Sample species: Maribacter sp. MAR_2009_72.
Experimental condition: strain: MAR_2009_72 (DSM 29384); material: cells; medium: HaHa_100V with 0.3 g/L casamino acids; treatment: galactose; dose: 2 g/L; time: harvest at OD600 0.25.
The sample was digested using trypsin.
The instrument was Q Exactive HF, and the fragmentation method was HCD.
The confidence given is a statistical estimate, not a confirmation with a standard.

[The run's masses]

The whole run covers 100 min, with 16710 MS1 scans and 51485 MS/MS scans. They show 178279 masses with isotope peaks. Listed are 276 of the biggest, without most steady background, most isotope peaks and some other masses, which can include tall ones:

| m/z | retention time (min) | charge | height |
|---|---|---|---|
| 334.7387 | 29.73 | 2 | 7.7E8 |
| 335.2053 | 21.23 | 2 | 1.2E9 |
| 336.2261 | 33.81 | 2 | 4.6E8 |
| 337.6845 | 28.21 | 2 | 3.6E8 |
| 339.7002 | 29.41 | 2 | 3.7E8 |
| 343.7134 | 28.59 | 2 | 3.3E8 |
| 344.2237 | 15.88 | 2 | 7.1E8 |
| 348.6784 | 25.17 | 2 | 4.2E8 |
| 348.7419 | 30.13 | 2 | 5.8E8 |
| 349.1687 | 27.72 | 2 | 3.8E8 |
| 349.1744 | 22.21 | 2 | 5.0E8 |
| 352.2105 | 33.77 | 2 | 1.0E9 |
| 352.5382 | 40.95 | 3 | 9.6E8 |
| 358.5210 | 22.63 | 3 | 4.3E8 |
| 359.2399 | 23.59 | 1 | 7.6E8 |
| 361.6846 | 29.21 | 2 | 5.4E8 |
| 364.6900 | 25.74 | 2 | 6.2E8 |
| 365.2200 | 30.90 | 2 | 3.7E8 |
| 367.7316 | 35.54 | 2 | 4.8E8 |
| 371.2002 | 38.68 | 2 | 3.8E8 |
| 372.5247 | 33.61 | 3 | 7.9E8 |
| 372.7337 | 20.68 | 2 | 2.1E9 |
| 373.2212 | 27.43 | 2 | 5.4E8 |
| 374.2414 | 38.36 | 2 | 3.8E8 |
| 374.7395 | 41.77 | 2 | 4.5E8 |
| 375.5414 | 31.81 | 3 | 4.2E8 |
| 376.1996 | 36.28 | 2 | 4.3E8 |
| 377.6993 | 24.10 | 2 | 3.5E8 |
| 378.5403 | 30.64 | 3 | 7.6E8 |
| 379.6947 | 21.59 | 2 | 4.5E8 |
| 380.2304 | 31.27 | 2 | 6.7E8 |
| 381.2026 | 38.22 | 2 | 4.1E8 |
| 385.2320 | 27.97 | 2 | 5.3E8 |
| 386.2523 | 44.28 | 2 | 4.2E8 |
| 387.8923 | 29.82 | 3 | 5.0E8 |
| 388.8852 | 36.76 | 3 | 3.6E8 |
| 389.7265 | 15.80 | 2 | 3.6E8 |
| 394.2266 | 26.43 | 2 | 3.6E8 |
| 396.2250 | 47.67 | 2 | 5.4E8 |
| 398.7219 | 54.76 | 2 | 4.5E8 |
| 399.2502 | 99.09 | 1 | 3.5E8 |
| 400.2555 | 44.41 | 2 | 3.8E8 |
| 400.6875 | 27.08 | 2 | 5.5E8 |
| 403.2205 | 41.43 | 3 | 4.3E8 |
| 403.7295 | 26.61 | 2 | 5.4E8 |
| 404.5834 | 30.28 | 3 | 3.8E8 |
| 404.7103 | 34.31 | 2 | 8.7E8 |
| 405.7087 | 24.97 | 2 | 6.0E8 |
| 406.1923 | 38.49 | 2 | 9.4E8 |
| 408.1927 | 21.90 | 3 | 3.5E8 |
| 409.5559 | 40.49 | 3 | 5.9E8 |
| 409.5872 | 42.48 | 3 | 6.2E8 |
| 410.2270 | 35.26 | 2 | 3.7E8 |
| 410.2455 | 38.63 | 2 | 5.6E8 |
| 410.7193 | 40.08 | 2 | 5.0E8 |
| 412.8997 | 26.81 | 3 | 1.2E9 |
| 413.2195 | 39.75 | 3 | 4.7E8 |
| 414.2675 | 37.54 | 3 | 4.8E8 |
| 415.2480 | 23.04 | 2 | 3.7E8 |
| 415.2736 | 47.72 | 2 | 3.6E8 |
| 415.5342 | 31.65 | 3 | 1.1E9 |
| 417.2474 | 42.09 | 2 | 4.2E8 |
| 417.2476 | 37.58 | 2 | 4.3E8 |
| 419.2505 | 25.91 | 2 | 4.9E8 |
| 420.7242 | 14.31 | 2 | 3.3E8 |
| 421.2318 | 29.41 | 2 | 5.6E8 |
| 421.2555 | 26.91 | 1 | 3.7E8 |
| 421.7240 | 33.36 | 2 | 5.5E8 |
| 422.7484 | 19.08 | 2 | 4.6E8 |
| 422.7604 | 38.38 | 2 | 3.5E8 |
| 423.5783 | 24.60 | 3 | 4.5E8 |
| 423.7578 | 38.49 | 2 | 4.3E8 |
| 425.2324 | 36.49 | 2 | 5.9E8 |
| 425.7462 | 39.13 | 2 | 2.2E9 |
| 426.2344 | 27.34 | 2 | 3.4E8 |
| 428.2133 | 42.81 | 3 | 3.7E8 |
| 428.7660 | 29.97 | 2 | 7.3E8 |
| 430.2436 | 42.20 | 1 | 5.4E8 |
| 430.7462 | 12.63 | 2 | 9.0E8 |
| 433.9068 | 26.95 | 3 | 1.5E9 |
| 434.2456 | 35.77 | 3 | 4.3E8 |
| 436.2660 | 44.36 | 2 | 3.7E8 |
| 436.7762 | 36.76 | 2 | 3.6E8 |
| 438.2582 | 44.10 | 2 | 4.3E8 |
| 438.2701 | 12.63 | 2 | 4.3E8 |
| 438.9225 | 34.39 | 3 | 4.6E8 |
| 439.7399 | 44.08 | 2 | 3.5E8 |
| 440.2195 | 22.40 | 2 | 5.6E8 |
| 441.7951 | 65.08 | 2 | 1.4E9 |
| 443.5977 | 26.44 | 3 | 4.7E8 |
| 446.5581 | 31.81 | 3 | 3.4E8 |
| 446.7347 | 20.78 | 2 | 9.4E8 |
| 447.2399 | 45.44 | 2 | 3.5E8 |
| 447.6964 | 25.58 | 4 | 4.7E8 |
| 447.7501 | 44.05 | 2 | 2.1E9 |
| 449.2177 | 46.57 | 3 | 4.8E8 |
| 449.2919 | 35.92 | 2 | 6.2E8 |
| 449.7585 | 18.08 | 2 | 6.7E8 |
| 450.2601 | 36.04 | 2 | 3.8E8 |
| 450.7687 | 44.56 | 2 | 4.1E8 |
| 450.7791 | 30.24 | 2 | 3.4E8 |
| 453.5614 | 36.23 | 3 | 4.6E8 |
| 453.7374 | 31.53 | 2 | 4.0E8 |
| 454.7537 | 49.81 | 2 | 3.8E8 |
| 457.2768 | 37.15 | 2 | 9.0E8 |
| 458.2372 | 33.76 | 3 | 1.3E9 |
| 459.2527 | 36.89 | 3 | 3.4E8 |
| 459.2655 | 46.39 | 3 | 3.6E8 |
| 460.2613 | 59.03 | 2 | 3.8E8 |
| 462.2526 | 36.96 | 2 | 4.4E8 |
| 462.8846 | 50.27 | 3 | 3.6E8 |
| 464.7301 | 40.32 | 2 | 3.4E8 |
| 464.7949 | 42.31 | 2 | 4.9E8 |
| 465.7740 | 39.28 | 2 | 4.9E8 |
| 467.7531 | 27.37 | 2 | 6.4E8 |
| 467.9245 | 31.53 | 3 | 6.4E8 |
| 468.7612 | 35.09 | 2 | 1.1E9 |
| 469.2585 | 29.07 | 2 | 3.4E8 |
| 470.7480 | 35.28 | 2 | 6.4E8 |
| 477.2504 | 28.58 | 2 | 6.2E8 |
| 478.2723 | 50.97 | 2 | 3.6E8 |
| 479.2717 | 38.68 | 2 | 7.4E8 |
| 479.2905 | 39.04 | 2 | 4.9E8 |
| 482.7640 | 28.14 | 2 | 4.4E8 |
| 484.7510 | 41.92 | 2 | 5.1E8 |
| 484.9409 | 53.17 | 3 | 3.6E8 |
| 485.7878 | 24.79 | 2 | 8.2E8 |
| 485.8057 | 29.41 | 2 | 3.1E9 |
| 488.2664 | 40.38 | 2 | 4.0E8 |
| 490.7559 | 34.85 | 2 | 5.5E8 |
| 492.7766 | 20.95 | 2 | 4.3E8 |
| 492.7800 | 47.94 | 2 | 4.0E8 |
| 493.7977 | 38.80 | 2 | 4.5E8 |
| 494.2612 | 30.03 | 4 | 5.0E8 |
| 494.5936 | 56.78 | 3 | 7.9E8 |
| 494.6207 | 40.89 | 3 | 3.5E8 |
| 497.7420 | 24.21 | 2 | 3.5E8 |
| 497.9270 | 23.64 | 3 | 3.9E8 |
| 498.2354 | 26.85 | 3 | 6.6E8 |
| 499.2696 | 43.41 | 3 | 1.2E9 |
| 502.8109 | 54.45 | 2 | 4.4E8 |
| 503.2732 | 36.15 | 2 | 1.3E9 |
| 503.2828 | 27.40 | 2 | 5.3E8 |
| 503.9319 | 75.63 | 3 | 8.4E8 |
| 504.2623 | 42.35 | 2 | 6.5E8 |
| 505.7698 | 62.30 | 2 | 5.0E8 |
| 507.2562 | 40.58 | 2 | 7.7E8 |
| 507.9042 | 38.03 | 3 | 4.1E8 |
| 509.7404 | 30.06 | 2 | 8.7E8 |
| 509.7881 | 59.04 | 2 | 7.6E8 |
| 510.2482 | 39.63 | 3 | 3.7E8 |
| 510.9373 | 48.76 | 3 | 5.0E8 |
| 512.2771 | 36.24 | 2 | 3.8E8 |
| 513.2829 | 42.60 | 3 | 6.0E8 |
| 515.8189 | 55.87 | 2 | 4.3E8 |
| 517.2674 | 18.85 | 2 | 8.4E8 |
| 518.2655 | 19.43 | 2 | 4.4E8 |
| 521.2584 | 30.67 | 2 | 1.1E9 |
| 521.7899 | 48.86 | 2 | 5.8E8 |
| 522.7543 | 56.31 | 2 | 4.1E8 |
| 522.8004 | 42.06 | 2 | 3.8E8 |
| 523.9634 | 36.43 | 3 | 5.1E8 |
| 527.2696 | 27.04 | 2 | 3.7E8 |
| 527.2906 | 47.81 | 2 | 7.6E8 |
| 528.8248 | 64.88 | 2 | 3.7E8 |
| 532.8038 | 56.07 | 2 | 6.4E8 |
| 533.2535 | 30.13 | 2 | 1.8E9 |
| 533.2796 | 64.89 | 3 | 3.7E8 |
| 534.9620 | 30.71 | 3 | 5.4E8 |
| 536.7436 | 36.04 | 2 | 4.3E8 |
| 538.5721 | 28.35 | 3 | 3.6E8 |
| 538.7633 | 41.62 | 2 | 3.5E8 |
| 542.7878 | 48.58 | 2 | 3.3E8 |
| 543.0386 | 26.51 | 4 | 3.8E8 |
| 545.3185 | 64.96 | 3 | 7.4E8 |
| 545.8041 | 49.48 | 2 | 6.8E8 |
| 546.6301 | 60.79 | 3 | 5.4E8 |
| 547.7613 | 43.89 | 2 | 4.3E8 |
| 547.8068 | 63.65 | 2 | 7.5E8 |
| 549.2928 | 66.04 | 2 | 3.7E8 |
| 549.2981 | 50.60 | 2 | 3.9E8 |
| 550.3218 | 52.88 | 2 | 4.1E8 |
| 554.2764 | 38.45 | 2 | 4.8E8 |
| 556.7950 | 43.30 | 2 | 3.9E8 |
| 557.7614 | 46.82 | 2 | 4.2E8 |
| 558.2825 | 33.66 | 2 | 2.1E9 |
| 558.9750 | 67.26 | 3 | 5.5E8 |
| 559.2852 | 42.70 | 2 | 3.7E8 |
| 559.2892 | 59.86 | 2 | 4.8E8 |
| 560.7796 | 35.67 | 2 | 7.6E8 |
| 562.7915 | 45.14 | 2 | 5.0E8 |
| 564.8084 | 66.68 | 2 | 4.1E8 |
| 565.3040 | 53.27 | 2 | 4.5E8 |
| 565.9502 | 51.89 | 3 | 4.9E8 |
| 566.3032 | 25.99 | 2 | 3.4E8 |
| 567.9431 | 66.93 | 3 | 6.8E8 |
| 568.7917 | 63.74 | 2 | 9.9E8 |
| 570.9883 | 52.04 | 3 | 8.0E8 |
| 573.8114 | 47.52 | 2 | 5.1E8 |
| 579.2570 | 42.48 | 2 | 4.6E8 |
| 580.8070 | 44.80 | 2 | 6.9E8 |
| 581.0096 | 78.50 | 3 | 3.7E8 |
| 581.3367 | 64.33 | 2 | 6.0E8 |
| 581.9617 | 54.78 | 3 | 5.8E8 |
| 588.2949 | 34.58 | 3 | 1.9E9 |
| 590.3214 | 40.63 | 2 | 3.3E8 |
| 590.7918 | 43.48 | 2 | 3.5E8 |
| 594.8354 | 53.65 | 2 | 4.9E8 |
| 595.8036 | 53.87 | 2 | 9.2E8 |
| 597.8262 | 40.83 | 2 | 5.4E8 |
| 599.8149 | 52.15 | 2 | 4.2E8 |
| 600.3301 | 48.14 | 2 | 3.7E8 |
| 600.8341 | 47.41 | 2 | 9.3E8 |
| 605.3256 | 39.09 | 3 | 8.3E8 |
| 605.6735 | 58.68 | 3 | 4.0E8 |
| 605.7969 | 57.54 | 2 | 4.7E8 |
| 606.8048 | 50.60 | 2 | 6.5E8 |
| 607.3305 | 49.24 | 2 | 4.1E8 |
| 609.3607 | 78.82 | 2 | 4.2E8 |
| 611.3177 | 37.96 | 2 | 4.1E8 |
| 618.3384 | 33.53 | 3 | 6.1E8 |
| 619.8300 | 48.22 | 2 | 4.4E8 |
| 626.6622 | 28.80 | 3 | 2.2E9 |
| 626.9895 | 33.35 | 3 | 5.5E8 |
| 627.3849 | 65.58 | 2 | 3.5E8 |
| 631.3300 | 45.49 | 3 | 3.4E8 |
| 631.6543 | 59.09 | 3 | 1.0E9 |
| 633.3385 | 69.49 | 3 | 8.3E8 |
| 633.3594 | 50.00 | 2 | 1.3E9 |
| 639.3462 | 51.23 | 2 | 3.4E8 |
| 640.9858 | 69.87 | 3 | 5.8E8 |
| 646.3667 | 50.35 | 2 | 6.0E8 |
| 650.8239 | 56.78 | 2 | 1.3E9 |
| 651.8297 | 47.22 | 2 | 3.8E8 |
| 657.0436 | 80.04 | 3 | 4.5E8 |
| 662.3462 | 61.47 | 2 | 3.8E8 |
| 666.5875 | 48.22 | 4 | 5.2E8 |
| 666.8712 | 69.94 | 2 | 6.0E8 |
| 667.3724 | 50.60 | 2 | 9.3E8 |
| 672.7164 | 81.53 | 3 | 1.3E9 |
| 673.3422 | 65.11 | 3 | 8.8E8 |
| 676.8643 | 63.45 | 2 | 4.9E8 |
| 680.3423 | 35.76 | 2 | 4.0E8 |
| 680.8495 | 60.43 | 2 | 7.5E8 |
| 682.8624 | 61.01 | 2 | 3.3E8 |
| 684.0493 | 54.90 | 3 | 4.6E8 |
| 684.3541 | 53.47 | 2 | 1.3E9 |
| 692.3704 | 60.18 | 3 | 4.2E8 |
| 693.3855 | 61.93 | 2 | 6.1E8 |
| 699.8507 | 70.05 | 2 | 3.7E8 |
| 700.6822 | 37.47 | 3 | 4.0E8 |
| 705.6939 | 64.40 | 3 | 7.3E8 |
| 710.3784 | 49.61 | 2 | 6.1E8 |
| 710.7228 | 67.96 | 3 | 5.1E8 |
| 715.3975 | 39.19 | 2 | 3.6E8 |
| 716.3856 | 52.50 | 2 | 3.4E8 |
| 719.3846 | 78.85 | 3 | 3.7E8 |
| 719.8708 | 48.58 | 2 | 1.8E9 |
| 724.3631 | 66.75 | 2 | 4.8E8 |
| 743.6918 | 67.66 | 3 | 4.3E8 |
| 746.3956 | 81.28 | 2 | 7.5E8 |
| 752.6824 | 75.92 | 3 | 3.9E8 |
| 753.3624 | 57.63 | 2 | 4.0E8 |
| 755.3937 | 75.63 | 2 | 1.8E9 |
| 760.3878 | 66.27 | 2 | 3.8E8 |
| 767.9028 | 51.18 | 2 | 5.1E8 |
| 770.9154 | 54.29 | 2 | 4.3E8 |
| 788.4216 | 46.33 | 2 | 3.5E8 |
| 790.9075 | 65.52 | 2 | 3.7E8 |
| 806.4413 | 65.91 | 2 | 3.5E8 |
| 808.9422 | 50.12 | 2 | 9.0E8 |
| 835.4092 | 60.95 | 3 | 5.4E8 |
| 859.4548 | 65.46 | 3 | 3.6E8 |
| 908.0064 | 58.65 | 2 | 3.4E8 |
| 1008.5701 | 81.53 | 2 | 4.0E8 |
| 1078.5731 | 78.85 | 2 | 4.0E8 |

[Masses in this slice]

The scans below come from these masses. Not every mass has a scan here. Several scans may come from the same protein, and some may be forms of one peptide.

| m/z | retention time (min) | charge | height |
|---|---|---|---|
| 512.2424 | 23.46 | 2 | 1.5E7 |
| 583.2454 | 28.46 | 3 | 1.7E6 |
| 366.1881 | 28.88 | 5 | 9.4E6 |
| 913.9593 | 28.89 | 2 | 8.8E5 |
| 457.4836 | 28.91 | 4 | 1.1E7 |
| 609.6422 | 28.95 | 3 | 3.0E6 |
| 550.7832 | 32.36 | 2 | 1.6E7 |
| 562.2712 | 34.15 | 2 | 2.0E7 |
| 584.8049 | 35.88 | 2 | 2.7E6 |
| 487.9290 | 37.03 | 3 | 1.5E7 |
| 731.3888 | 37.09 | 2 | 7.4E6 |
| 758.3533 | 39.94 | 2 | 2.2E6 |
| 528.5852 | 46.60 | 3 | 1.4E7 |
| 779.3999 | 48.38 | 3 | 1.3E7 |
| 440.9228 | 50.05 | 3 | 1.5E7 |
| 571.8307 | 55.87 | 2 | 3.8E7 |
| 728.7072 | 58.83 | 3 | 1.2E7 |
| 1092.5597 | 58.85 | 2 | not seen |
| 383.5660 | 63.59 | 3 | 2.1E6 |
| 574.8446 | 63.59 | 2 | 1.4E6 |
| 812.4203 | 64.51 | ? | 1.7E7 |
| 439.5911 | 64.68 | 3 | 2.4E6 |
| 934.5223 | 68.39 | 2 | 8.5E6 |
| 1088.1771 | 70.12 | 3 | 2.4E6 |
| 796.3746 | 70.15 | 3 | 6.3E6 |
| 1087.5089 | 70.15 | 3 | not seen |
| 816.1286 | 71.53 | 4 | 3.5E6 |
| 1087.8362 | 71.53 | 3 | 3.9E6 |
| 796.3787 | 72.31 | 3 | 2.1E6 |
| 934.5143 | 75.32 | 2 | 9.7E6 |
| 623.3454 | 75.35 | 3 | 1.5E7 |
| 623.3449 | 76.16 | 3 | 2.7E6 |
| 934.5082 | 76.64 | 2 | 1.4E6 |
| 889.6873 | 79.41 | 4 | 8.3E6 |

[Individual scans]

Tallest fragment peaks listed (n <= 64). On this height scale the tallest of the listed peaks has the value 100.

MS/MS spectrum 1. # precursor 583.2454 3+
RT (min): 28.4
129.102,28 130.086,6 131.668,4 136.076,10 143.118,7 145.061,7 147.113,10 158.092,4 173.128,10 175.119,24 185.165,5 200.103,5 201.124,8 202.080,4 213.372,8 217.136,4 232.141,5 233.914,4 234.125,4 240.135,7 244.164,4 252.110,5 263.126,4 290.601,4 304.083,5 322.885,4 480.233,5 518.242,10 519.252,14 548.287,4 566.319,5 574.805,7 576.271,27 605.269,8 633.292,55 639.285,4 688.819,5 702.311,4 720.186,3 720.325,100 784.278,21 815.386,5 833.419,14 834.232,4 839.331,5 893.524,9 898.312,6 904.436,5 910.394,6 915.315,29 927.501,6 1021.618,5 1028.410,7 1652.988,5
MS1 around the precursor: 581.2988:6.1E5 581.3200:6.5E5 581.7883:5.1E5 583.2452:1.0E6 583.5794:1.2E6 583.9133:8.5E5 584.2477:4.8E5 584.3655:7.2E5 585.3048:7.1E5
Hits: unknown

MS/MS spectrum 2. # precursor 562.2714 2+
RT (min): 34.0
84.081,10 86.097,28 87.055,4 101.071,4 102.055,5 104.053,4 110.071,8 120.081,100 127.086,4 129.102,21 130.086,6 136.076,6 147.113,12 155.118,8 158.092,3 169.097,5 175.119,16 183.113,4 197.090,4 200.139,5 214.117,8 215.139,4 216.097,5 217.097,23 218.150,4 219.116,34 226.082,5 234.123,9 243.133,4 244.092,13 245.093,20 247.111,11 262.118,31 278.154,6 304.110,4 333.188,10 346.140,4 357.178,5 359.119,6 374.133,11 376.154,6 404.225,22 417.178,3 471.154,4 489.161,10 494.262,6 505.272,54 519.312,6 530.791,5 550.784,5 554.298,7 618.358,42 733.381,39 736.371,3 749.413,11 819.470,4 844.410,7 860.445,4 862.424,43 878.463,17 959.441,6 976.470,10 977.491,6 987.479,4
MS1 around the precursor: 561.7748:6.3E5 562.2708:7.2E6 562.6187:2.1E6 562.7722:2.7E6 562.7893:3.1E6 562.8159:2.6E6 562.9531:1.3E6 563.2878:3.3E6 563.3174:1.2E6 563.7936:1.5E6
Hits:
  FNEDLTASAR - confident
Matched peaks: 86.10 = imm(L/I); 87.06 = imm(N); 102.06 = imm(E); 120.08 = imm(F); 158.09 = y1-NH3+; 175.12 = y1+; 215.14 = internal LT; 216.10 = internal NE-CO; 226.08 = internal NE-H2O; 234.12 = a2+; 244.09 = internal NE; 245.09 = b2-NH3+; 262.12 = b2+; 333.19 = y3+; 359.12 = internal NED; 374.13 = b3-NH3+; 404.23 = y4+; 489.16 = b4-NH3+; 505.27 = y5+; 618.36 = y6+; 733.38 = y7+; 844.41 = y8-H2O+; 862.42 = y8+; 959.44 = y9-NH3+; 976.47 = y9+

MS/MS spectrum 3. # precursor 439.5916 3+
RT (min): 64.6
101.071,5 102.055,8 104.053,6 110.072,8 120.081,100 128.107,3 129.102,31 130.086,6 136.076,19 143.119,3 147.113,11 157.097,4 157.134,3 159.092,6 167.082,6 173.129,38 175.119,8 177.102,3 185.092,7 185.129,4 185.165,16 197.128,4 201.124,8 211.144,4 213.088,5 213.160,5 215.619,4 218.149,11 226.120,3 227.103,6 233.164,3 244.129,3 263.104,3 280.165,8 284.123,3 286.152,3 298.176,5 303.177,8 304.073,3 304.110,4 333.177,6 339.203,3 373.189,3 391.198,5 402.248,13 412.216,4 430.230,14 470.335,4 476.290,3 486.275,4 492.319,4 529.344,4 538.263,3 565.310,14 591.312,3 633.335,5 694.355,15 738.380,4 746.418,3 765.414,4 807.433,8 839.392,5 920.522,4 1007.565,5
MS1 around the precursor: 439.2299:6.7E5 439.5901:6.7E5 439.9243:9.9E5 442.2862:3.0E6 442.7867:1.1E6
Hits:
  VLPSLLEYVQR - confident
Matched peaks: 101.07 = imm(Q); 102.06 = imm(E); 136.08 = imm(Y); 175.12 = y1+; 185.17 = a2+; 213.16 = b2+; 280.17 = internal LPS-H2O; 286.15 = y2-NH3+; 298.18 = internal LPS; 303.18 = y2+; 391.20 = internal YVQ; 402.25 = y3+; 492.32 = b5-H2O+; 565.31 = y4+; 694.36 = y5+; 807.43 = y6+; 920.52 = y7+; 1007.57 = y8+

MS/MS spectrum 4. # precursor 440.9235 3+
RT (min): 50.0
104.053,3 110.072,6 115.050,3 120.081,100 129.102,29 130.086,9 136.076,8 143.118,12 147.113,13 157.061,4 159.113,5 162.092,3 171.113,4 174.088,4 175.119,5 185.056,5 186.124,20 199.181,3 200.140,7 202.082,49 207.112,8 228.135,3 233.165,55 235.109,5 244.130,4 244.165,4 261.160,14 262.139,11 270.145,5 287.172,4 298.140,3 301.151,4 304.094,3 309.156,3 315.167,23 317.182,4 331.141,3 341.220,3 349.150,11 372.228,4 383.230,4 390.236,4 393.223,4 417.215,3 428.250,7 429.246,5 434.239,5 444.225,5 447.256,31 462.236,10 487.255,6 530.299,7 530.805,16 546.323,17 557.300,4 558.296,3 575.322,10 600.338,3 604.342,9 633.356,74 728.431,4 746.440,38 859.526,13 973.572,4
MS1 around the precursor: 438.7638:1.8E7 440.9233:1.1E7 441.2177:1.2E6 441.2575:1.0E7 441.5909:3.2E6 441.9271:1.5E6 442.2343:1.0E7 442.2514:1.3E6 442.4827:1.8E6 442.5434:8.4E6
Hits:
  LFSNLLSVGKN[+0.9840]K - confident
Matched peaks: 120.08 = imm(F); 129.10 = y1-H2O+; 130.09 = y1-NH3+; 147.11 = y1+; 174.09 = internal SN-CO; 186.12 = internal GK; 200.14 = internal NL-CO; 202.08 = internal SN; 207.11 = internal FS-CO; 228.14 = internal NL; 233.17 = a2+; 235.11 = internal FS; 244.13 = y2-H2O+; 261.16 = b2+; 262.14 = y2+; 301.15 = internal GKN[+0.9840]; 315.17 = internal SNL; 317.18 = y6++; 331.14 = internal FSN-H2O; 341.22 = internal NLL; 349.15 = internal FSN; 372.23 = y3-H2O+; 390.24 = y3+; 428.25 = internal SNLL; 429.25 = y4-H2O+; 434.24 = a4+; 444.23 = b4-H2O+; 447.26 = y4+; 462.24 = b4+; 530.81 = y10++; 546.32 = y5+; 558.30 = b5-NH3+; 575.32 = b5+; 604.34 = y11++; 633.36 = y6+; 728.43 = y7-H2O+; 746.44 = y7+; 859.53 = y8+; 973.57 = y9+

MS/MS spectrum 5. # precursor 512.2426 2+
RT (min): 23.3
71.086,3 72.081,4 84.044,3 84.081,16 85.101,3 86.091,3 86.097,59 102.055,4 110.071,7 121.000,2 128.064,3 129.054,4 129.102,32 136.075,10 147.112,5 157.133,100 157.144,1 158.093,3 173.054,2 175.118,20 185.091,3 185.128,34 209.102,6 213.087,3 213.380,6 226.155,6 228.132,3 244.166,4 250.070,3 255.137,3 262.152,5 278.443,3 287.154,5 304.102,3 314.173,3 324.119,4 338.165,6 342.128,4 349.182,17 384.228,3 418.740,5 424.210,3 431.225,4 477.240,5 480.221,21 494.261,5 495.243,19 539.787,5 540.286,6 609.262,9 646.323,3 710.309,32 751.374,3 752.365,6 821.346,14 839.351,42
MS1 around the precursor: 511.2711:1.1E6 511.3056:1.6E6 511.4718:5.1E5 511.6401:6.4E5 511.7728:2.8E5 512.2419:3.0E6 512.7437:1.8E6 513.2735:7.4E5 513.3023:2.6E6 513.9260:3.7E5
Hits:
  AIETEMSSR - confident
From: DUF4136 domain-containing protein (SAMN05192540_0506, A0A1H4JRK4, Maribacter dokdonensis)
Matched peaks: 84.04 = imm(E-H2O); 86.10 = imm(L/I); 102.06 = imm(E); 157.13 = a2+; 158.09 = y1-NH3+; 175.12 = y1+; 185.13 = b2+; 262.15 = y2+; 314.17 = b3+; 349.18 = y3+; 480.22 = y4+; 609.26 = y5+; 710.31 = y6+; 821.35 = y7-H2O+; 839.35 = y7+

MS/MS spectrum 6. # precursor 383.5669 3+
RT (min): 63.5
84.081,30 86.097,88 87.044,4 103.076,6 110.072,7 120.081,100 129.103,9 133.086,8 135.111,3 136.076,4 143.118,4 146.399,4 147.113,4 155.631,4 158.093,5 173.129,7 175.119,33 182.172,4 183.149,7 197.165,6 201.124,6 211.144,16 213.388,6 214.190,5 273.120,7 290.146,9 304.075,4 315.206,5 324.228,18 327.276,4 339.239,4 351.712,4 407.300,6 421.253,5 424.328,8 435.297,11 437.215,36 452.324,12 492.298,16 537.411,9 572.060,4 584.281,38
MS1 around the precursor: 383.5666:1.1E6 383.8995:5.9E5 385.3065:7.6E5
Hits:
  KIPLLFFDR - confident
Matched peaks: 84.08 = imm(K-NH3); 86.10 = imm(L/I); 120.08 = imm(F); 158.09 = y1-NH3+; 175.12 = y1+; 183.15 = internal IP-CO; 211.14 = internal IP; 214.19 = a2+; 273.12 = y2-NH3+; 290.15 = y2+; 324.23 = internal IPL; 339.24 = b3+; 424.33 = a4+; 435.30 = b4-NH3+; 437.22 = y3+; 452.32 = b4+; 584.28 = y4+

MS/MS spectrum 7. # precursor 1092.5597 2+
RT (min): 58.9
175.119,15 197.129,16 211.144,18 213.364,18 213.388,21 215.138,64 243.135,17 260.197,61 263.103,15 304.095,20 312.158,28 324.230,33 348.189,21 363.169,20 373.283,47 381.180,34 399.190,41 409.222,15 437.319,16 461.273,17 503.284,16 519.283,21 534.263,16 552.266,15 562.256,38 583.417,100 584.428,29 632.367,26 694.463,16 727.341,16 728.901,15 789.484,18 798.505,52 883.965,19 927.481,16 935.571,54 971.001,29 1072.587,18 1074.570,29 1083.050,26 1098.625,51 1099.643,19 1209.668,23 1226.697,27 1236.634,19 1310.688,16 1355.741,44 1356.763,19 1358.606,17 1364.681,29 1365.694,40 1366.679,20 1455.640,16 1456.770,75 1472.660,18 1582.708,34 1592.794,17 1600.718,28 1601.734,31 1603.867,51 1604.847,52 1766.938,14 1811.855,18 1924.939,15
Hits:
  EISSYFTEQYHSQPLLIK as its M+1 isotope - confident
Matched peaks: 211.14 = internal PL; 215.14 = a2+; 243.14 = b2+; 260.20 = y2+; 312.16 = b3-H2O+; 324.23 = internal PLL; 373.28 = y3+; 399.19 = b4-H2O+; 562.26 = b5-H2O+; 583.42 = y5+; 694.46 = y6-NH3+; 727.34 = b6+; 728.90 = y12++; 798.51 = y7+; 883.97 = y14++; 927.48 = y15++; 935.57 = y8+; 971.00 = y16++; 1083.05 = precursor-H2O++; 1098.63 = y9+; 1209.67 = y10-NH3+; 1226.70 = y10+; 1355.74 = y11+; 1455.64 = b12-NH3+; 1456.77 = y12+; 1472.66 = b12+; 1582.71 = b13-H2O+; 1600.72 = b13+; 1601.73 = b13+ isotope; 1603.87 = y13+; 1766.94 = y14+

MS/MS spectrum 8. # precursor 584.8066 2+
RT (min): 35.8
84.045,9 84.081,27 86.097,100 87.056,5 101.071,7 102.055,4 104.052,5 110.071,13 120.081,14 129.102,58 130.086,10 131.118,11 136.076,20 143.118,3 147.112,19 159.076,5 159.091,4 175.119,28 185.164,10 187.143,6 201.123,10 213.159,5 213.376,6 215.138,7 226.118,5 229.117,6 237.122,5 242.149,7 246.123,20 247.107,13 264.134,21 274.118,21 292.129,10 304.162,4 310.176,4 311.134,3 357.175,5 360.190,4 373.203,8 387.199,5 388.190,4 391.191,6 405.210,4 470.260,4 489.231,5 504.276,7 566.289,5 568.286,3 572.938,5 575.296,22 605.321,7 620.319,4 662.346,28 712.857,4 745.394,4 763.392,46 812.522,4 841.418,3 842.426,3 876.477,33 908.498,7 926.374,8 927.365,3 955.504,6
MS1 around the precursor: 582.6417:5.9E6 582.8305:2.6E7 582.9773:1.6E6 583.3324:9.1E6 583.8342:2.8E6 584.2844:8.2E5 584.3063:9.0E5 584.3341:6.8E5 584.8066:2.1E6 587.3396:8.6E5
Hits:
  QYITGTITDR as its M+1 isotope - confident
Matched peaks: 84.05 = imm(Q-NH3); 86.10 = imm(L/I); 101.07 = a1+; 136.08 = imm(Y); 159.08 = internal TG; 175.12 = y1+; 187.14 = internal IT-CO; 215.14 = internal IT; 264.13 = a2+; 274.12 = b2-H2O+; 292.13 = b2+; 387.20 = b3-H2O+; 388.19 = b3-NH3+; 391.19 = y3+; 405.21 = b3+; 489.23 = b4-NH3+; 504.28 = y4+; 575.30 = precursor-H2O++; 605.32 = y5+; 662.35 = y6+; 763.39 = y7+; 876.48 = y8+

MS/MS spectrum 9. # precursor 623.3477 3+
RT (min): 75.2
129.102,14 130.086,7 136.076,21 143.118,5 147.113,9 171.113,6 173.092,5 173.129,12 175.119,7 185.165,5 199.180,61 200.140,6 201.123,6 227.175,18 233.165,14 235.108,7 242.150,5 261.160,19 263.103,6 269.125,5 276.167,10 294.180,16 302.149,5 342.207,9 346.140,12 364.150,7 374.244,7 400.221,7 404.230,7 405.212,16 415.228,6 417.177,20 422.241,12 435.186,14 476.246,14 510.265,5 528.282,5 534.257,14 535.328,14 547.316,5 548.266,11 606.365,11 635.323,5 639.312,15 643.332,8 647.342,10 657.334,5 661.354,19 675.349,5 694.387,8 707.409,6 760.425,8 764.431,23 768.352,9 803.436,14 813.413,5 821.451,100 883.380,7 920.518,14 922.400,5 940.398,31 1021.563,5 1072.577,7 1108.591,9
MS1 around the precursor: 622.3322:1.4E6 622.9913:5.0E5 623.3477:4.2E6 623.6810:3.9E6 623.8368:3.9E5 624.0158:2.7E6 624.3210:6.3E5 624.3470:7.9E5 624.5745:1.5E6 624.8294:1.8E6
Hits:
  LIDFTAVSTVGGTALQFK - fairly confident
Matched peaks: 129.10 = y1-H2O+; 130.09 = y1-NH3+; 143.12 = internal AV-CO; 147.11 = y1+; 171.11 = internal AV; 173.09 = internal TA; 173.13 = internal TV-CO; 199.18 = a2+; 201.12 = internal TV; 227.18 = b2+; 235.11 = internal DF-CO; 242.15 = internal LQ; 263.10 = internal DF; 294.18 = y2+; 342.21 = b3+; 346.14 = internal DFT-H2O; 364.15 = internal DFT; 404.23 = y3-H2O+; 405.21 = y3-NH3+; 422.24 = y3+; 435.19 = internal DFTA; 535.33 = y4+; 606.37 = y5+; 661.35 = b6+; 707.41 = y6+; 760.43 = b7+; 764.43 = y7+; 803.44 = y8-H2O+; 821.45 = y8+; 920.52 = y9+; 1021.56 = y10+; 1108.59 = y11+

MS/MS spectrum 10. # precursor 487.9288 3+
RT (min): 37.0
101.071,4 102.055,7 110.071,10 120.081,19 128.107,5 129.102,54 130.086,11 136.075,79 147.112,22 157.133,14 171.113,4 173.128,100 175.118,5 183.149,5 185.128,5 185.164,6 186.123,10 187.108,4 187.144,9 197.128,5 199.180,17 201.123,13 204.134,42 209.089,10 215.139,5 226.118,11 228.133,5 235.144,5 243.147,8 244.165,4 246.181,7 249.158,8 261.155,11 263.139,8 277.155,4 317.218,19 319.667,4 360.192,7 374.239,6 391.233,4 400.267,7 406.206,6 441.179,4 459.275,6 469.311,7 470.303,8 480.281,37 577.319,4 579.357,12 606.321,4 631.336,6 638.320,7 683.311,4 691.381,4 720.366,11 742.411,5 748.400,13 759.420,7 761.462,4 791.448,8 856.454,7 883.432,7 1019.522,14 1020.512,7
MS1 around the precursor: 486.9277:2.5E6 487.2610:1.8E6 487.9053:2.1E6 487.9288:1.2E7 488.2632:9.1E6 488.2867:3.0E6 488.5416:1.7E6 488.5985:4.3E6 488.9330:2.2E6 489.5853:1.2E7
Hits:
  SLNKYNYVYLGK - confident
Matched peaks: 129.10 = y1-H2O+; 130.09 = y1-NH3+; 136.08 = imm(Y); 147.11 = y1+; 171.11 = internal LG; 173.13 = a2+; 186.12 = y2-H2O+; 187.11 = y2-NH3+; 201.12 = b2+; 204.13 = y2+; 228.13 = internal LN; 235.14 = internal YV-CO; 243.15 = internal NK; 249.16 = internal YL-CO; 263.14 = internal YV; 277.16 = internal YL; 317.22 = y3+; 406.21 = internal NKY; 441.18 = internal YNY; 480.28 = y4+; 606.32 = b5+; 631.34 = y10++; 720.37 = b6+; 742.41 = y6+; 856.45 = y7+; 883.43 = b7+; 1019.52 = y8+

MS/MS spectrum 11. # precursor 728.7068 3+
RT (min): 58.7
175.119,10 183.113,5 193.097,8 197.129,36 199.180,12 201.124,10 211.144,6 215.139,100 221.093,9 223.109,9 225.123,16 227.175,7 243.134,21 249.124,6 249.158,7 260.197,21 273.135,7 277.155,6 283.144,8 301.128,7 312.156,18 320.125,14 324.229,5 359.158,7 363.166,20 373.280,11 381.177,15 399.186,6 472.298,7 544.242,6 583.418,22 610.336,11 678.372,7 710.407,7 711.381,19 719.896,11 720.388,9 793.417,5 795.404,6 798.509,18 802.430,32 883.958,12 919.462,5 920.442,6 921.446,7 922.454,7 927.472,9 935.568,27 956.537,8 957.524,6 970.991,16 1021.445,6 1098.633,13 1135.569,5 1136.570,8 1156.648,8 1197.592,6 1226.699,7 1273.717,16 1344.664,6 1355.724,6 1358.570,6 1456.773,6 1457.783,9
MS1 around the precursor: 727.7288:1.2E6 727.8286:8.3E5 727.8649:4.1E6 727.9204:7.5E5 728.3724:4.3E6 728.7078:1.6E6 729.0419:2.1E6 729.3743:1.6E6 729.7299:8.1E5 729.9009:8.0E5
Hits:
  EISSYFTEQYHSQPLLIK as its M+1 isotope - confident
Matched peaks: 183.11 = internal IS-H2O; 199.18 = internal LL-CO; 201.12 = internal IS; 211.14 = internal PL; 215.14 = a2+; 225.12 = b2-H2O+; 227.18 = internal LL; 243.13 = b2+; 249.12 = internal FT; 260.20 = y2+; 273.14 = internal YH-CO; 301.13 = internal YH; 312.16 = b3-H2O+; 324.23 = internal PLL; 359.16 = internal TEQ; 373.28 = y3+; 399.19 = b4-H2O+; 583.42 = y5+; 678.37 = y11++; 719.90 = y12-H2O++; 720.39 = y12-NH3++; 793.42 = y13-H2O++; 798.51 = y7+; 802.43 = y13++; 883.96 = y14++; 927.47 = y15++; 935.57 = y8+; 970.99 = y16++; 1098.63 = y9+; 1226.70 = y10+; 1355.72 = y11+; 1456.77 = y12+; 1457.78 = y12+ isotope

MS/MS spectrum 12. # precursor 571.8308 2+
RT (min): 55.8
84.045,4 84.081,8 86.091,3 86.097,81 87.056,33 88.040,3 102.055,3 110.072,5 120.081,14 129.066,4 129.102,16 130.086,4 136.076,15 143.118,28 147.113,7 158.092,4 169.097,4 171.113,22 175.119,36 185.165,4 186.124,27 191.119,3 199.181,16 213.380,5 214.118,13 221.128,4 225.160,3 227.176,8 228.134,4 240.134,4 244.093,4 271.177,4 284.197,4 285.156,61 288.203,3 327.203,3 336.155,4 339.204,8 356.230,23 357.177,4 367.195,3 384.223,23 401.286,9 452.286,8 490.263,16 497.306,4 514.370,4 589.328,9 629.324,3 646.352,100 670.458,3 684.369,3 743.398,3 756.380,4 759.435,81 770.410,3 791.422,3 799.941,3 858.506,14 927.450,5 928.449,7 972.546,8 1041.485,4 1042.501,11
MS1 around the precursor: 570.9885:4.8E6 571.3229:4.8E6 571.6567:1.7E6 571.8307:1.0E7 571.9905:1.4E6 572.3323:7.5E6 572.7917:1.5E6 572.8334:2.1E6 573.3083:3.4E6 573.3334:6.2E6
Hits:
  GLNVIGVSLDR - confident
Matched peaks: 86.10 = imm(L/I); 87.06 = imm(N); 88.04 = imm(D); 143.12 = a2+; 158.09 = y1-NH3+; 171.11 = b2+; 175.12 = y1+; 186.12 = internal NV-CO; 214.12 = internal NV; 228.13 = internal LN; 285.16 = b3+; 327.20 = internal LNV; 356.23 = a4+; 367.20 = b4-NH3+; 384.22 = b4+; 490.26 = y4+; 497.31 = b5+; 589.33 = y5+; 629.32 = y6-NH3+; 646.35 = y6+; 759.44 = y7+; 858.51 = y8+; 972.55 = y9+
Likely interfering peptide: ILDRGEAGDNVGILLR (3+), giving 227.18 = b2+; 288.20 = y2+; 401.29 = y3+; 514.37 = y4+; 670.46 = y6+; 684.37 = b6+; 927.45 = b9+

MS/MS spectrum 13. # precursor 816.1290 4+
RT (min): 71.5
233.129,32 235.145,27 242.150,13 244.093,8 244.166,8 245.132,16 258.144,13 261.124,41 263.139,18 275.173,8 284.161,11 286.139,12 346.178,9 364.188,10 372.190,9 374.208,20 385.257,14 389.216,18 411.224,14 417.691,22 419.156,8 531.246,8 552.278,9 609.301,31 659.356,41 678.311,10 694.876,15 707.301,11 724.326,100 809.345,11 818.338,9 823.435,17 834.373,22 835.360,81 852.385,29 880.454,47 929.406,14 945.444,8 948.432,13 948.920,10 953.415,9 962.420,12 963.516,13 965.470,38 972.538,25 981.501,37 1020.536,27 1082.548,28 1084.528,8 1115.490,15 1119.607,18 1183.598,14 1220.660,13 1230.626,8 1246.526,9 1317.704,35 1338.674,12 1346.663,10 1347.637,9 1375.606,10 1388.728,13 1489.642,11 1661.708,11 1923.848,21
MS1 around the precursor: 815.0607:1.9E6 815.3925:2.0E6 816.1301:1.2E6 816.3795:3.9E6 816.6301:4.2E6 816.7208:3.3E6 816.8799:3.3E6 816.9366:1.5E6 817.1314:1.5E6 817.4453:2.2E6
Hits:
  VYTADQMWNNEYTHGIPYILQN[+0.9840]GYNQK - confident
Matched peaks: 233.13 = internal PY-CO; 235.15 = a2+; 242.15 = internal LQ; 244.09 = internal DQ; 245.13 = b2-H2O+; 258.14 = y2-NH3+; 261.12 = internal PY; 263.14 = b2+; 275.17 = y2+; 346.18 = b3-H2O+; 364.19 = b3+; 372.19 = y3-NH3+; 374.21 = internal IPY; 389.22 = y3+; 552.28 = y4+; 609.30 = y5+; 678.31 = b6+; 707.30 = y6-NH3+; 724.33 = y6+; 809.35 = b7+; 835.36 = y7-NH3+; 852.39 = y7+; 953.42 = b16-H2O++; 962.42 = b16++; 965.47 = y8+; 1338.67 = y11+; 1347.64 = y22-H2O++; 1923.85 = b16+

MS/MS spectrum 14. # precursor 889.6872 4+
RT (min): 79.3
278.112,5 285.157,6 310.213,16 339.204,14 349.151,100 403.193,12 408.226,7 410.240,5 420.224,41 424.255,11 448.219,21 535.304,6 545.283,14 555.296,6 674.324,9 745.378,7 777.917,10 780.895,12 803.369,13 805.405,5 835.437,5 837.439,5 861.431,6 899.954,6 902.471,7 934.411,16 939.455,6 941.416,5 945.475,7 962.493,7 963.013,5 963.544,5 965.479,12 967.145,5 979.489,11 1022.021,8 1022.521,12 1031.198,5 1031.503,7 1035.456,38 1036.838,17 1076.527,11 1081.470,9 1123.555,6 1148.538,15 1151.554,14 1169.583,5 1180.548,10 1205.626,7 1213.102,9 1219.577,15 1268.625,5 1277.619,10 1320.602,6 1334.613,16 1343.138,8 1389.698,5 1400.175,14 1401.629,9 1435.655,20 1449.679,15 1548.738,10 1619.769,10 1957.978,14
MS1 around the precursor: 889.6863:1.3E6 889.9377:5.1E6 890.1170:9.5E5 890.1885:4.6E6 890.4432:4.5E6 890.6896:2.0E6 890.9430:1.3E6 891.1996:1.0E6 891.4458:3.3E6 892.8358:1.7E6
Hits:
  YANVPIVNMESSVGHPLQALTDAITMEEHNFK - confident
Matched peaks: 285.16 = internal ANV; 310.21 = internal VPI; 339.20 = internal PLQ; 349.15 = b3+; 408.23 = y3+; 410.24 = internal PLQA; 420.22 = a4+; 424.26 = internal NVPI; 448.22 = b4+; 555.30 = internal PIVNM; 674.32 = y5+; 803.37 = y6+; 934.41 = y7+; 979.49 = y17++; 1035.46 = y8+; 1036.84 = y28+++; 1076.53 = y19++; 1148.54 = y9+; 1169.58 = y21++; 1213.10 = y22++; 1219.58 = y10+; 1268.63 = y23-H2O++; 1277.62 = y23++; 1334.61 = y11+; 1343.14 = y24++; 1400.18 = y25++; 1435.66 = y12+; 1449.68 = y26++; 1548.74 = y13+; 1619.77 = y14+; 1957.98 = y17+

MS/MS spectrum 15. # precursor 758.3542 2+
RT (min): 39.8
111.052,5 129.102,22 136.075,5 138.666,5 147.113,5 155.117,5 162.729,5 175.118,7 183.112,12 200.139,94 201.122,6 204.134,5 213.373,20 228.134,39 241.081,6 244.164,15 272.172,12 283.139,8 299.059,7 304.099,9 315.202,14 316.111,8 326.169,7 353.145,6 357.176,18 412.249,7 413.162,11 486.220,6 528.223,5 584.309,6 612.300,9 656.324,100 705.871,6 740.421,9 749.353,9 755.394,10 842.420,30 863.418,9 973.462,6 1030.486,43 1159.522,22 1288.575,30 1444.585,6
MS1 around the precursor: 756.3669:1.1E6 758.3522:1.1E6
Hits:
  NIEEGMSVPEDAPK - confident
Matched peaks: 129.10 = y1-H2O+; 147.11 = y1+; 200.14 = a2+; 228.13 = b2+; 244.16 = y2+; 315.20 = y3+; 316.11 = internal EEG; 326.17 = internal VPE; 357.18 = b3+; 486.22 = b4+; 656.32 = y6+; 749.35 = precursor-H2O++; 755.39 = y7+; 842.42 = y8+; 973.46 = y9+; 1030.49 = y10+; 1159.52 = y11+; 1288.58 = y12+

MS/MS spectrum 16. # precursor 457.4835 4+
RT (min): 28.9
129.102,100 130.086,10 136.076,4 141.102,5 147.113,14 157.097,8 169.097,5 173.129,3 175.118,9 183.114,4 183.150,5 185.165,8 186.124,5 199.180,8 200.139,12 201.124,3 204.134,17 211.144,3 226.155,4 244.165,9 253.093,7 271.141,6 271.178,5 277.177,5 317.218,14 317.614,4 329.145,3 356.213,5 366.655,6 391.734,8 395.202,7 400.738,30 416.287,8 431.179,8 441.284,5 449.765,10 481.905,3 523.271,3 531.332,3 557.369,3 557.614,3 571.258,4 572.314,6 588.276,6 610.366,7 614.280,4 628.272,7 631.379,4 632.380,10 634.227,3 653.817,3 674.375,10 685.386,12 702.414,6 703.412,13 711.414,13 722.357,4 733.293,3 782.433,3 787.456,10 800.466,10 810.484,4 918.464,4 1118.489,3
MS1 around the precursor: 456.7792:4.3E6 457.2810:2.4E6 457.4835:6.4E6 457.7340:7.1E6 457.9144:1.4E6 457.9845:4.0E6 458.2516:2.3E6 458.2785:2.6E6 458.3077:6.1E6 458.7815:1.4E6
Hits:
  GVNLHDHDEVTGHVIGK - confident
Matched peaks: 129.10 = a2+; 130.09 = y1-NH3+; 147.11 = y1+; 157.10 = b2+; 173.13 = internal VT-CO; 183.11 = internal VT-H2O; 186.12 = y2-H2O+; 201.12 = internal VT; 204.13 = y2+; 253.09 = internal HD; 271.14 = b3+; 277.18 = y5++; 317.22 = y3+; 356.21 = y7++; 395.20 = internal VTGH; 416.29 = y4+; 481.91 = y13+++; 557.61 = y15+++; 610.37 = y6+; 653.82 = y12++; 711.41 = y7+; 722.36 = y13++; 810.48 = y8+

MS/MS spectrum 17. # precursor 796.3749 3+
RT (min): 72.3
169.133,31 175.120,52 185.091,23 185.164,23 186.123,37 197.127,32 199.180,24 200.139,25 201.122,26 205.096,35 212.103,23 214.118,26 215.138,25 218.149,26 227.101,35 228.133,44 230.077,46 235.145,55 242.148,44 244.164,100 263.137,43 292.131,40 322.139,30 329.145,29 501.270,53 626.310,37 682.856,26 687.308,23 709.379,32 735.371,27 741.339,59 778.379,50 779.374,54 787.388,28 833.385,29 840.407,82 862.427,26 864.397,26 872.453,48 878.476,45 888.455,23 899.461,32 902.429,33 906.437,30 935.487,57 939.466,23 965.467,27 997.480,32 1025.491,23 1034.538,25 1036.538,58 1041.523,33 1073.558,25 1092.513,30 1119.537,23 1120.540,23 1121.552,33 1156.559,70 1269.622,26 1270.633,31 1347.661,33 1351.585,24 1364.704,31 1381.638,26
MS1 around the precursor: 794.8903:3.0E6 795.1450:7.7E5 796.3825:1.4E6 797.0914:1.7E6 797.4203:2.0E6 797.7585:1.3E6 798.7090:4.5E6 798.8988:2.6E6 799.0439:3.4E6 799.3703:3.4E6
Hits:
  FGSMISVHFTDEPVVDFSSSAK - fairly confident
Matched peaks: 200.14 = y2-H2O+; 201.12 = y2-NH3+; 205.10 = b2+; 218.15 = y2+; 292.13 = b3+; 322.14 = internal FSS; 626.31 = y6+; 741.34 = y7+; 833.39 = y15++; 840.41 = y8+; 939.47 = y9+; 1036.54 = y10+; 1120.54 = y21++; 1351.59 = b12+; 1381.64 = y13+

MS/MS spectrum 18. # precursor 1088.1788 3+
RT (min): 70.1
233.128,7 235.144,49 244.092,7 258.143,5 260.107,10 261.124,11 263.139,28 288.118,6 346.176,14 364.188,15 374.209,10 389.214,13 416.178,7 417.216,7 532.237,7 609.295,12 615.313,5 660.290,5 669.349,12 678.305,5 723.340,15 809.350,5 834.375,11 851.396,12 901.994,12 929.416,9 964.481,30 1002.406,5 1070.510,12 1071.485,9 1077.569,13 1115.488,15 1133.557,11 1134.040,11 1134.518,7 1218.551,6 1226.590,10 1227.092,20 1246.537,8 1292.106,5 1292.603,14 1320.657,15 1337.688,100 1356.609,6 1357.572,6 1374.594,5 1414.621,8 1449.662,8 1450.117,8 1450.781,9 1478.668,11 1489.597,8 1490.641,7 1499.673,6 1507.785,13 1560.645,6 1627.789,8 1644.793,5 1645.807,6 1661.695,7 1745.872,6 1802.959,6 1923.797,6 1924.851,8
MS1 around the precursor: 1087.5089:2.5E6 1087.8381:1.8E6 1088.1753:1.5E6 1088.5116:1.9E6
Hits:
  VYTADQMWNNEYTHGIPYILQNGYNQK as its M+2 isotope - tentative
  VYTADQMWNN[+0.9840]EYTHGIPYILQNGYNQK as its M+1 isotope - doubtful
  VYTADQMWN[+0.9840]NEYTHGIPYILQNGYNQK as its M+1 isotope - doubtful
Matched peaks (top candidate): 233.13 = internal PY-CO; 235.14 = a2+; 244.09 = internal DQ; 258.14 = y2-NH3+; 260.11 = internal QM; 261.12 = internal PY; 263.14 = b2+; 288.12 = internal TAD; 346.18 = b3-H2O+; 364.19 = b3+; 374.21 = internal IPY; 389.21 = y3+; 416.18 = internal TADQ; 417.22 = b4-H2O+; 532.24 = b5-H2O+; 609.30 = y5+; 660.29 = b6-H2O+; 669.35 = y11++; 678.31 = b6+; 723.34 = y6+; 809.35 = b7+; 834.38 = y7-NH3+; 851.40 = y7+; 964.48 = y8+; 1077.57 = y9+; 1133.56 = y19++; 1226.59 = y20++; 1227.09 = y20++ isotope; 1292.11 = y21++; 1292.60 = y21++ isotope; 1320.66 = y11-NH3+; 1337.69 = y11+; 1450.78 = y12+; 1499.67 = y25++; 1507.79 = y13+; 1745.87 = y15+; 1923.80 = b16+

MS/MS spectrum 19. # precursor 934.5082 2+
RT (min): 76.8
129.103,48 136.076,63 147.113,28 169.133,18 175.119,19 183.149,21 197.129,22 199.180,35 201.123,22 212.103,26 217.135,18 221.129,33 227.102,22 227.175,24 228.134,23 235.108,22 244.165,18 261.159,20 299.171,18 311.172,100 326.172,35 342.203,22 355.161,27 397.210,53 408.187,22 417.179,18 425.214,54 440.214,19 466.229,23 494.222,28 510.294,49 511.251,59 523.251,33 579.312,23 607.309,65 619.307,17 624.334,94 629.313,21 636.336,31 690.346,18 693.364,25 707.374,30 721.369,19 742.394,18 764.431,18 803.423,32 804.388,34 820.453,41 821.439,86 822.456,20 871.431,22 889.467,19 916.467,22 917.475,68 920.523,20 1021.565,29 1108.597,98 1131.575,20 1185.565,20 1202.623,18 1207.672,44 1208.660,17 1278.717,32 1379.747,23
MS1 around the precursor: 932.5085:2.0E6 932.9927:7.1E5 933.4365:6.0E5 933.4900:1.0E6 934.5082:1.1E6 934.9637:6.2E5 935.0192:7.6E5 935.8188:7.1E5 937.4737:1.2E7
The same neutral mass as scan 9, at another charge, but 2 min later. The peaks in common include that scan's b2+, b3+, y1+, y7+, y8+, y9+, y10+ and y11+.
Hits:
  LIDFTAVSTVGGTALQFK - confident
Matched peaks: 129.10 = y1-H2O+; 147.11 = y1+; 199.18 = a2+; 227.18 = b2+; 342.20 = b3+; 764.43 = y7+; 821.44 = y8+; 920.52 = y9+; 1021.57 = y10+; 1108.60 = y11+; 1207.67 = y12+; 1278.72 = y13+; 1379.75 = y14+

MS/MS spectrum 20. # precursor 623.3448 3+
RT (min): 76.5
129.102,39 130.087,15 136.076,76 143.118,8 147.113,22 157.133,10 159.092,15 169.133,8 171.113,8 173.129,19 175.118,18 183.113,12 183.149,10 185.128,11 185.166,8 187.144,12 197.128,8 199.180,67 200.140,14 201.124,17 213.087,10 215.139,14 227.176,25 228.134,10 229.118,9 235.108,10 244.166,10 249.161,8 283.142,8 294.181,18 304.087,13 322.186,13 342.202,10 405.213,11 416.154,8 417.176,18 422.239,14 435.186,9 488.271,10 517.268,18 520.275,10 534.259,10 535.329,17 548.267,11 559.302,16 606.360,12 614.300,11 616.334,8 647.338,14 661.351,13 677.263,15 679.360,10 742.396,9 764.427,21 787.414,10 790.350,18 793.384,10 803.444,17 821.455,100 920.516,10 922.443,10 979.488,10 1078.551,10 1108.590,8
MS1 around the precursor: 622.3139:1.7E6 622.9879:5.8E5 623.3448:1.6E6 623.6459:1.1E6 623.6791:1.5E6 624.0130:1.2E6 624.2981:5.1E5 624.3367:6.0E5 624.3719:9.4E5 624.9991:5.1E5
The same precursor as scan 9. Recurring here: that scan's y2+, y3+, y4+, y5+, y7+, y8+, y9+ and y11+.
Hits:
  LIDFTAVSTVGGTALQFK - confident
Matched peaks: 129.10 = y1-H2O+; 130.09 = y1-NH3+; 147.11 = y1+; 199.18 = a2+; 227.18 = b2+; 294.18 = y2+; 342.20 = b3+; 405.21 = y3-NH3+; 422.24 = y3+; 435.19 = internal DFTA; 535.33 = y4+; 606.36 = y5+; 661.35 = b6+; 764.43 = y7+; 803.44 = y8-H2O+; 821.46 = y8+; 920.52 = y9+; 1108.59 = y11+

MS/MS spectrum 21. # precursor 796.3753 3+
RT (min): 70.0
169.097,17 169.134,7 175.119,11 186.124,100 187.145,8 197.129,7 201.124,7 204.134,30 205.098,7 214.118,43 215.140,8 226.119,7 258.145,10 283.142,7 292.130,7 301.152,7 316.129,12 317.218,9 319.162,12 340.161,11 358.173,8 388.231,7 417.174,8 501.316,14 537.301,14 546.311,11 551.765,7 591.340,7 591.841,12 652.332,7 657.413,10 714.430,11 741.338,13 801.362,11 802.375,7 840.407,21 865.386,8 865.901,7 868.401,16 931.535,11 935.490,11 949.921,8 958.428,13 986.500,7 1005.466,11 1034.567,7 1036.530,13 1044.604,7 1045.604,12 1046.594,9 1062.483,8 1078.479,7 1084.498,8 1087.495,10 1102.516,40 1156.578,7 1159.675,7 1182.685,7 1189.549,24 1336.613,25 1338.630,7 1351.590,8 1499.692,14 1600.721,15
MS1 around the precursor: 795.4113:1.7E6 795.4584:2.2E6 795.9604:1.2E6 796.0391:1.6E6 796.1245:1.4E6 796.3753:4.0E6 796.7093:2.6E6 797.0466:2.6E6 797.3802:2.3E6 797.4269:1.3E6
Hits:
  NVSGIWETYFSPHTDDGYLGK as its M+1 isotope - fairly confident
Matched peaks: 186.12 = a2+; 204.13 = y2+; 214.12 = b2+; 258.15 = internal SGI; 283.14 = b3-H2O+; 301.15 = b3+; 316.13 = internal WE; 317.22 = y3+; 340.16 = b4-H2O+; 358.17 = b4+; 417.17 = internal WET; 537.30 = y5+; 551.77 = y10++; 652.33 = y6+; 741.34 = y13-H2O++; 801.36 = b14-H2O++; 865.39 = y15++; 868.40 = y8+; 949.92 = y16-NH3++; 958.43 = y16++; 1005.47 = y9+; 1078.48 = y19-NH3++; 1084.50 = y10-H2O+; 1102.52 = y10+; 1189.55 = y11+; 1336.61 = y12+; 1499.69 = y13+; 1600.72 = y14+

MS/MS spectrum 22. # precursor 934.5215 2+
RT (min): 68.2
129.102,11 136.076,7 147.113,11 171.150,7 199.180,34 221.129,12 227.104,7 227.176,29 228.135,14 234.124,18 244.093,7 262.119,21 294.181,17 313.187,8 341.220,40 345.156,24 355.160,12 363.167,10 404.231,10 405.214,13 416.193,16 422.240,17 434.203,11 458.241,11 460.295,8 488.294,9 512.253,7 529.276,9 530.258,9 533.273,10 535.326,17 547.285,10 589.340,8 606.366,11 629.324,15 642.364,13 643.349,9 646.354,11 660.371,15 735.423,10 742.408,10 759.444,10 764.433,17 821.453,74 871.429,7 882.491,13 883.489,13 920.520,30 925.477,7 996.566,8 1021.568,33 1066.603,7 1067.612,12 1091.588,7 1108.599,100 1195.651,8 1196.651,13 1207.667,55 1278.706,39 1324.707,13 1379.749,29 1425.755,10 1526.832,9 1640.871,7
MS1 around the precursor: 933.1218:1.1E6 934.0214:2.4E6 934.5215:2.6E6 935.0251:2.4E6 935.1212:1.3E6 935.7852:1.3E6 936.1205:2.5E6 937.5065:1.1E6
Hits:
  LINFTAVSTVGGTALQFK as its M+1 isotope - fairly confident
Matched peaks: 129.10 = y1-H2O+; 147.11 = y1+; 199.18 = a2+; 227.18 = b2+; 228.14 = internal IN; 234.12 = internal NF-CO; 262.12 = internal NF; 294.18 = y2+; 313.19 = internal ALQ; 341.22 = b3+; 345.16 = internal NFT-H2O; 363.17 = internal NFT; 404.23 = y3-H2O+; 405.21 = y3-NH3+; 422.24 = y3+; 434.20 = internal NFTA; 460.30 = a4+; 488.29 = b4+; 535.33 = y4+; 589.34 = b5+; 606.37 = y5+; 642.36 = b6-H2O+; 643.35 = b6-NH3+; 660.37 = b6+; 742.41 = b7-NH3+; 759.44 = b7+; 764.43 = y7+; 821.45 = y8+; 920.52 = y9+; 1021.57 = y10+; 1091.59 = y11-NH3+; 1108.60 = y11+; 1207.67 = y12+; 1278.71 = y13+; 1379.75 = y14+; 1526.83 = y15+; 1640.87 = y16+

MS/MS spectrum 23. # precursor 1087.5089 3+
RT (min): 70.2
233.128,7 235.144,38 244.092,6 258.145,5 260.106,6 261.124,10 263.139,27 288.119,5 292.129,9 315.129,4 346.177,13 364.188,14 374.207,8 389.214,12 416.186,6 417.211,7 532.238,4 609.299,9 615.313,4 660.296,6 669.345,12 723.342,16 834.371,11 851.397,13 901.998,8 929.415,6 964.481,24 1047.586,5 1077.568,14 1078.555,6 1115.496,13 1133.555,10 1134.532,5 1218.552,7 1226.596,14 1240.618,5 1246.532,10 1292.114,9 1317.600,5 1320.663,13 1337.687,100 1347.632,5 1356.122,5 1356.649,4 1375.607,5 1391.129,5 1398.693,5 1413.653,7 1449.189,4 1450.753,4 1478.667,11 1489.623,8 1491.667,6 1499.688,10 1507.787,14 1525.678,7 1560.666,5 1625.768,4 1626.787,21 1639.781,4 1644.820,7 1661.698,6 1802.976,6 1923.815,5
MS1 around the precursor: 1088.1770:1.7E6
Compared with scan 13, this peptide measures about 0.98 Da lighter. The peaks in common include that scan's b2+, b3+, b16+, y3+ and y5+. Moved by the same mass: scan 13's y6+ to 723.34, y7+ to 851.40, y8+ to 964.48, y11+ to 1337.69.
Hits:
  VYTADQMWNNEYTHGIPYILQNGYNQK - confident
Matched peaks: 233.13 = internal PY-CO; 235.14 = a2+; 244.09 = internal DQ; 258.15 = y2-NH3+; 260.11 = internal QM; 261.12 = internal PY; 263.14 = b2+; 288.12 = internal TAD; 315.13 = internal ADQ; 346.18 = b3-H2O+; 364.19 = b3+; 374.21 = internal IPY; 389.21 = y3+; 417.21 = b4-H2O+; 532.24 = b5-H2O+; 609.30 = y5+; 660.30 = b6-H2O+; 669.35 = y11++; 723.34 = y6+; 834.37 = y7-NH3+; 851.40 = y7+; 964.48 = y8+; 1077.57 = y9+; 1133.56 = y19++; 1226.60 = y20++; 1240.62 = y10+; 1292.11 = y21++; 1317.60 = b22-H2O++; 1320.66 = y11-NH3+; 1337.69 = y11+; 1347.63 = y22-NH3++; 1356.12 = y22++; 1413.65 = y23++; 1449.19 = y24++; 1450.75 = y12+; 1499.69 = y25++; 1507.79 = y13+; 1644.82 = y14+; 1923.82 = b16+

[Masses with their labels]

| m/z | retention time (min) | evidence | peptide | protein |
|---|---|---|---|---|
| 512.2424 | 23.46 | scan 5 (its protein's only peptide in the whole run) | AIETEMSSR | DUF4136 domain-containing protein (A0A1H4JRK4) (rests on one peptide) |
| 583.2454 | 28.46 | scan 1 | unknown | - |
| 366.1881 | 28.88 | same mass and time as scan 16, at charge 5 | GVNLHDHDEVTGHVIGK | - |
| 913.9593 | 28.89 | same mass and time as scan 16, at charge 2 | GVNLHDHDEVTGHVIGK | - |
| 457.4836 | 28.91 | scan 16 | GVNLHDHDEVTGHVIGK | - |
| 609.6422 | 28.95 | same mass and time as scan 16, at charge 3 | GVNLHDHDEVTGHVIGK | - |
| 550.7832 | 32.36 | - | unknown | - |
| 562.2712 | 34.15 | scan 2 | FNEDLTASAR | - |
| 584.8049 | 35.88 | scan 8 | QYITGTITDR as its M+1 isotope | - |
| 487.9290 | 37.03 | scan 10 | SLNKYNYVYLGK | - |
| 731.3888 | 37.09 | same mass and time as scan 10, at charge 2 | SLNKYNYVYLGK | - |
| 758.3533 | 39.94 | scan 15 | NIEEGMSVPEDAPK | - |
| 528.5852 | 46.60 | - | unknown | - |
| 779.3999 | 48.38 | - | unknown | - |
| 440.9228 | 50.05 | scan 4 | LFSNLLSVGKN[+0.9840]K | - |
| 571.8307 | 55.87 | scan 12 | GLNVIGVSLDR | - |
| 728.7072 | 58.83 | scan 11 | EISSYFTEQYHSQPLLIK as its M+1 isotope | - |
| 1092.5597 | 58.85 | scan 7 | EISSYFTEQYHSQPLLIK as its M+1 isotope | - |
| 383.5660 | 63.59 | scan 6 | KIPLLFFDR | - |
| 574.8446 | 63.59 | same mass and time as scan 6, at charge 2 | KIPLLFFDR | - |
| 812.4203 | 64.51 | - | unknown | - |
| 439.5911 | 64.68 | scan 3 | VLPSLLEYVQR | - |
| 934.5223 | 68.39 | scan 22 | LINFTAVSTVGGTALQFK as its M+1 isotope | - |
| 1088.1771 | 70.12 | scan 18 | VYTADQMWNNEYTHGIPYILQNGYNQK as its M+2 isotope (uncertain) | - |
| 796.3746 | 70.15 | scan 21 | NVSGIWETYFSPHTDDGYLGK as its M+1 isotope | - |
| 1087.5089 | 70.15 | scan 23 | VYTADQMWNNEYTHGIPYILQNGYNQK | - |
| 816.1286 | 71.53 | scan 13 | VYTADQMWNNEYTHGIPYILQN[+0.9840]GYNQK | - |
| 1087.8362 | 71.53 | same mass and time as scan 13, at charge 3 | VYTADQMWNNEYTHGIPYILQN[+0.9840]GYNQK | - |
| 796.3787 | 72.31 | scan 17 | FGSMISVHFTDEPVVDFSSSAK | - |
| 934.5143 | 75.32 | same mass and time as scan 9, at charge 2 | LIDFTAVSTVGGTALQFK | - |
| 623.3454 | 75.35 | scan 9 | LIDFTAVSTVGGTALQFK | - |
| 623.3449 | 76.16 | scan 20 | LIDFTAVSTVGGTALQFK | - |
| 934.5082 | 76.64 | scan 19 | LIDFTAVSTVGGTALQFK | - |
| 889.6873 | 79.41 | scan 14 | YANVPIVNMESSVGHPLQALTDAITMEEHNFK | - |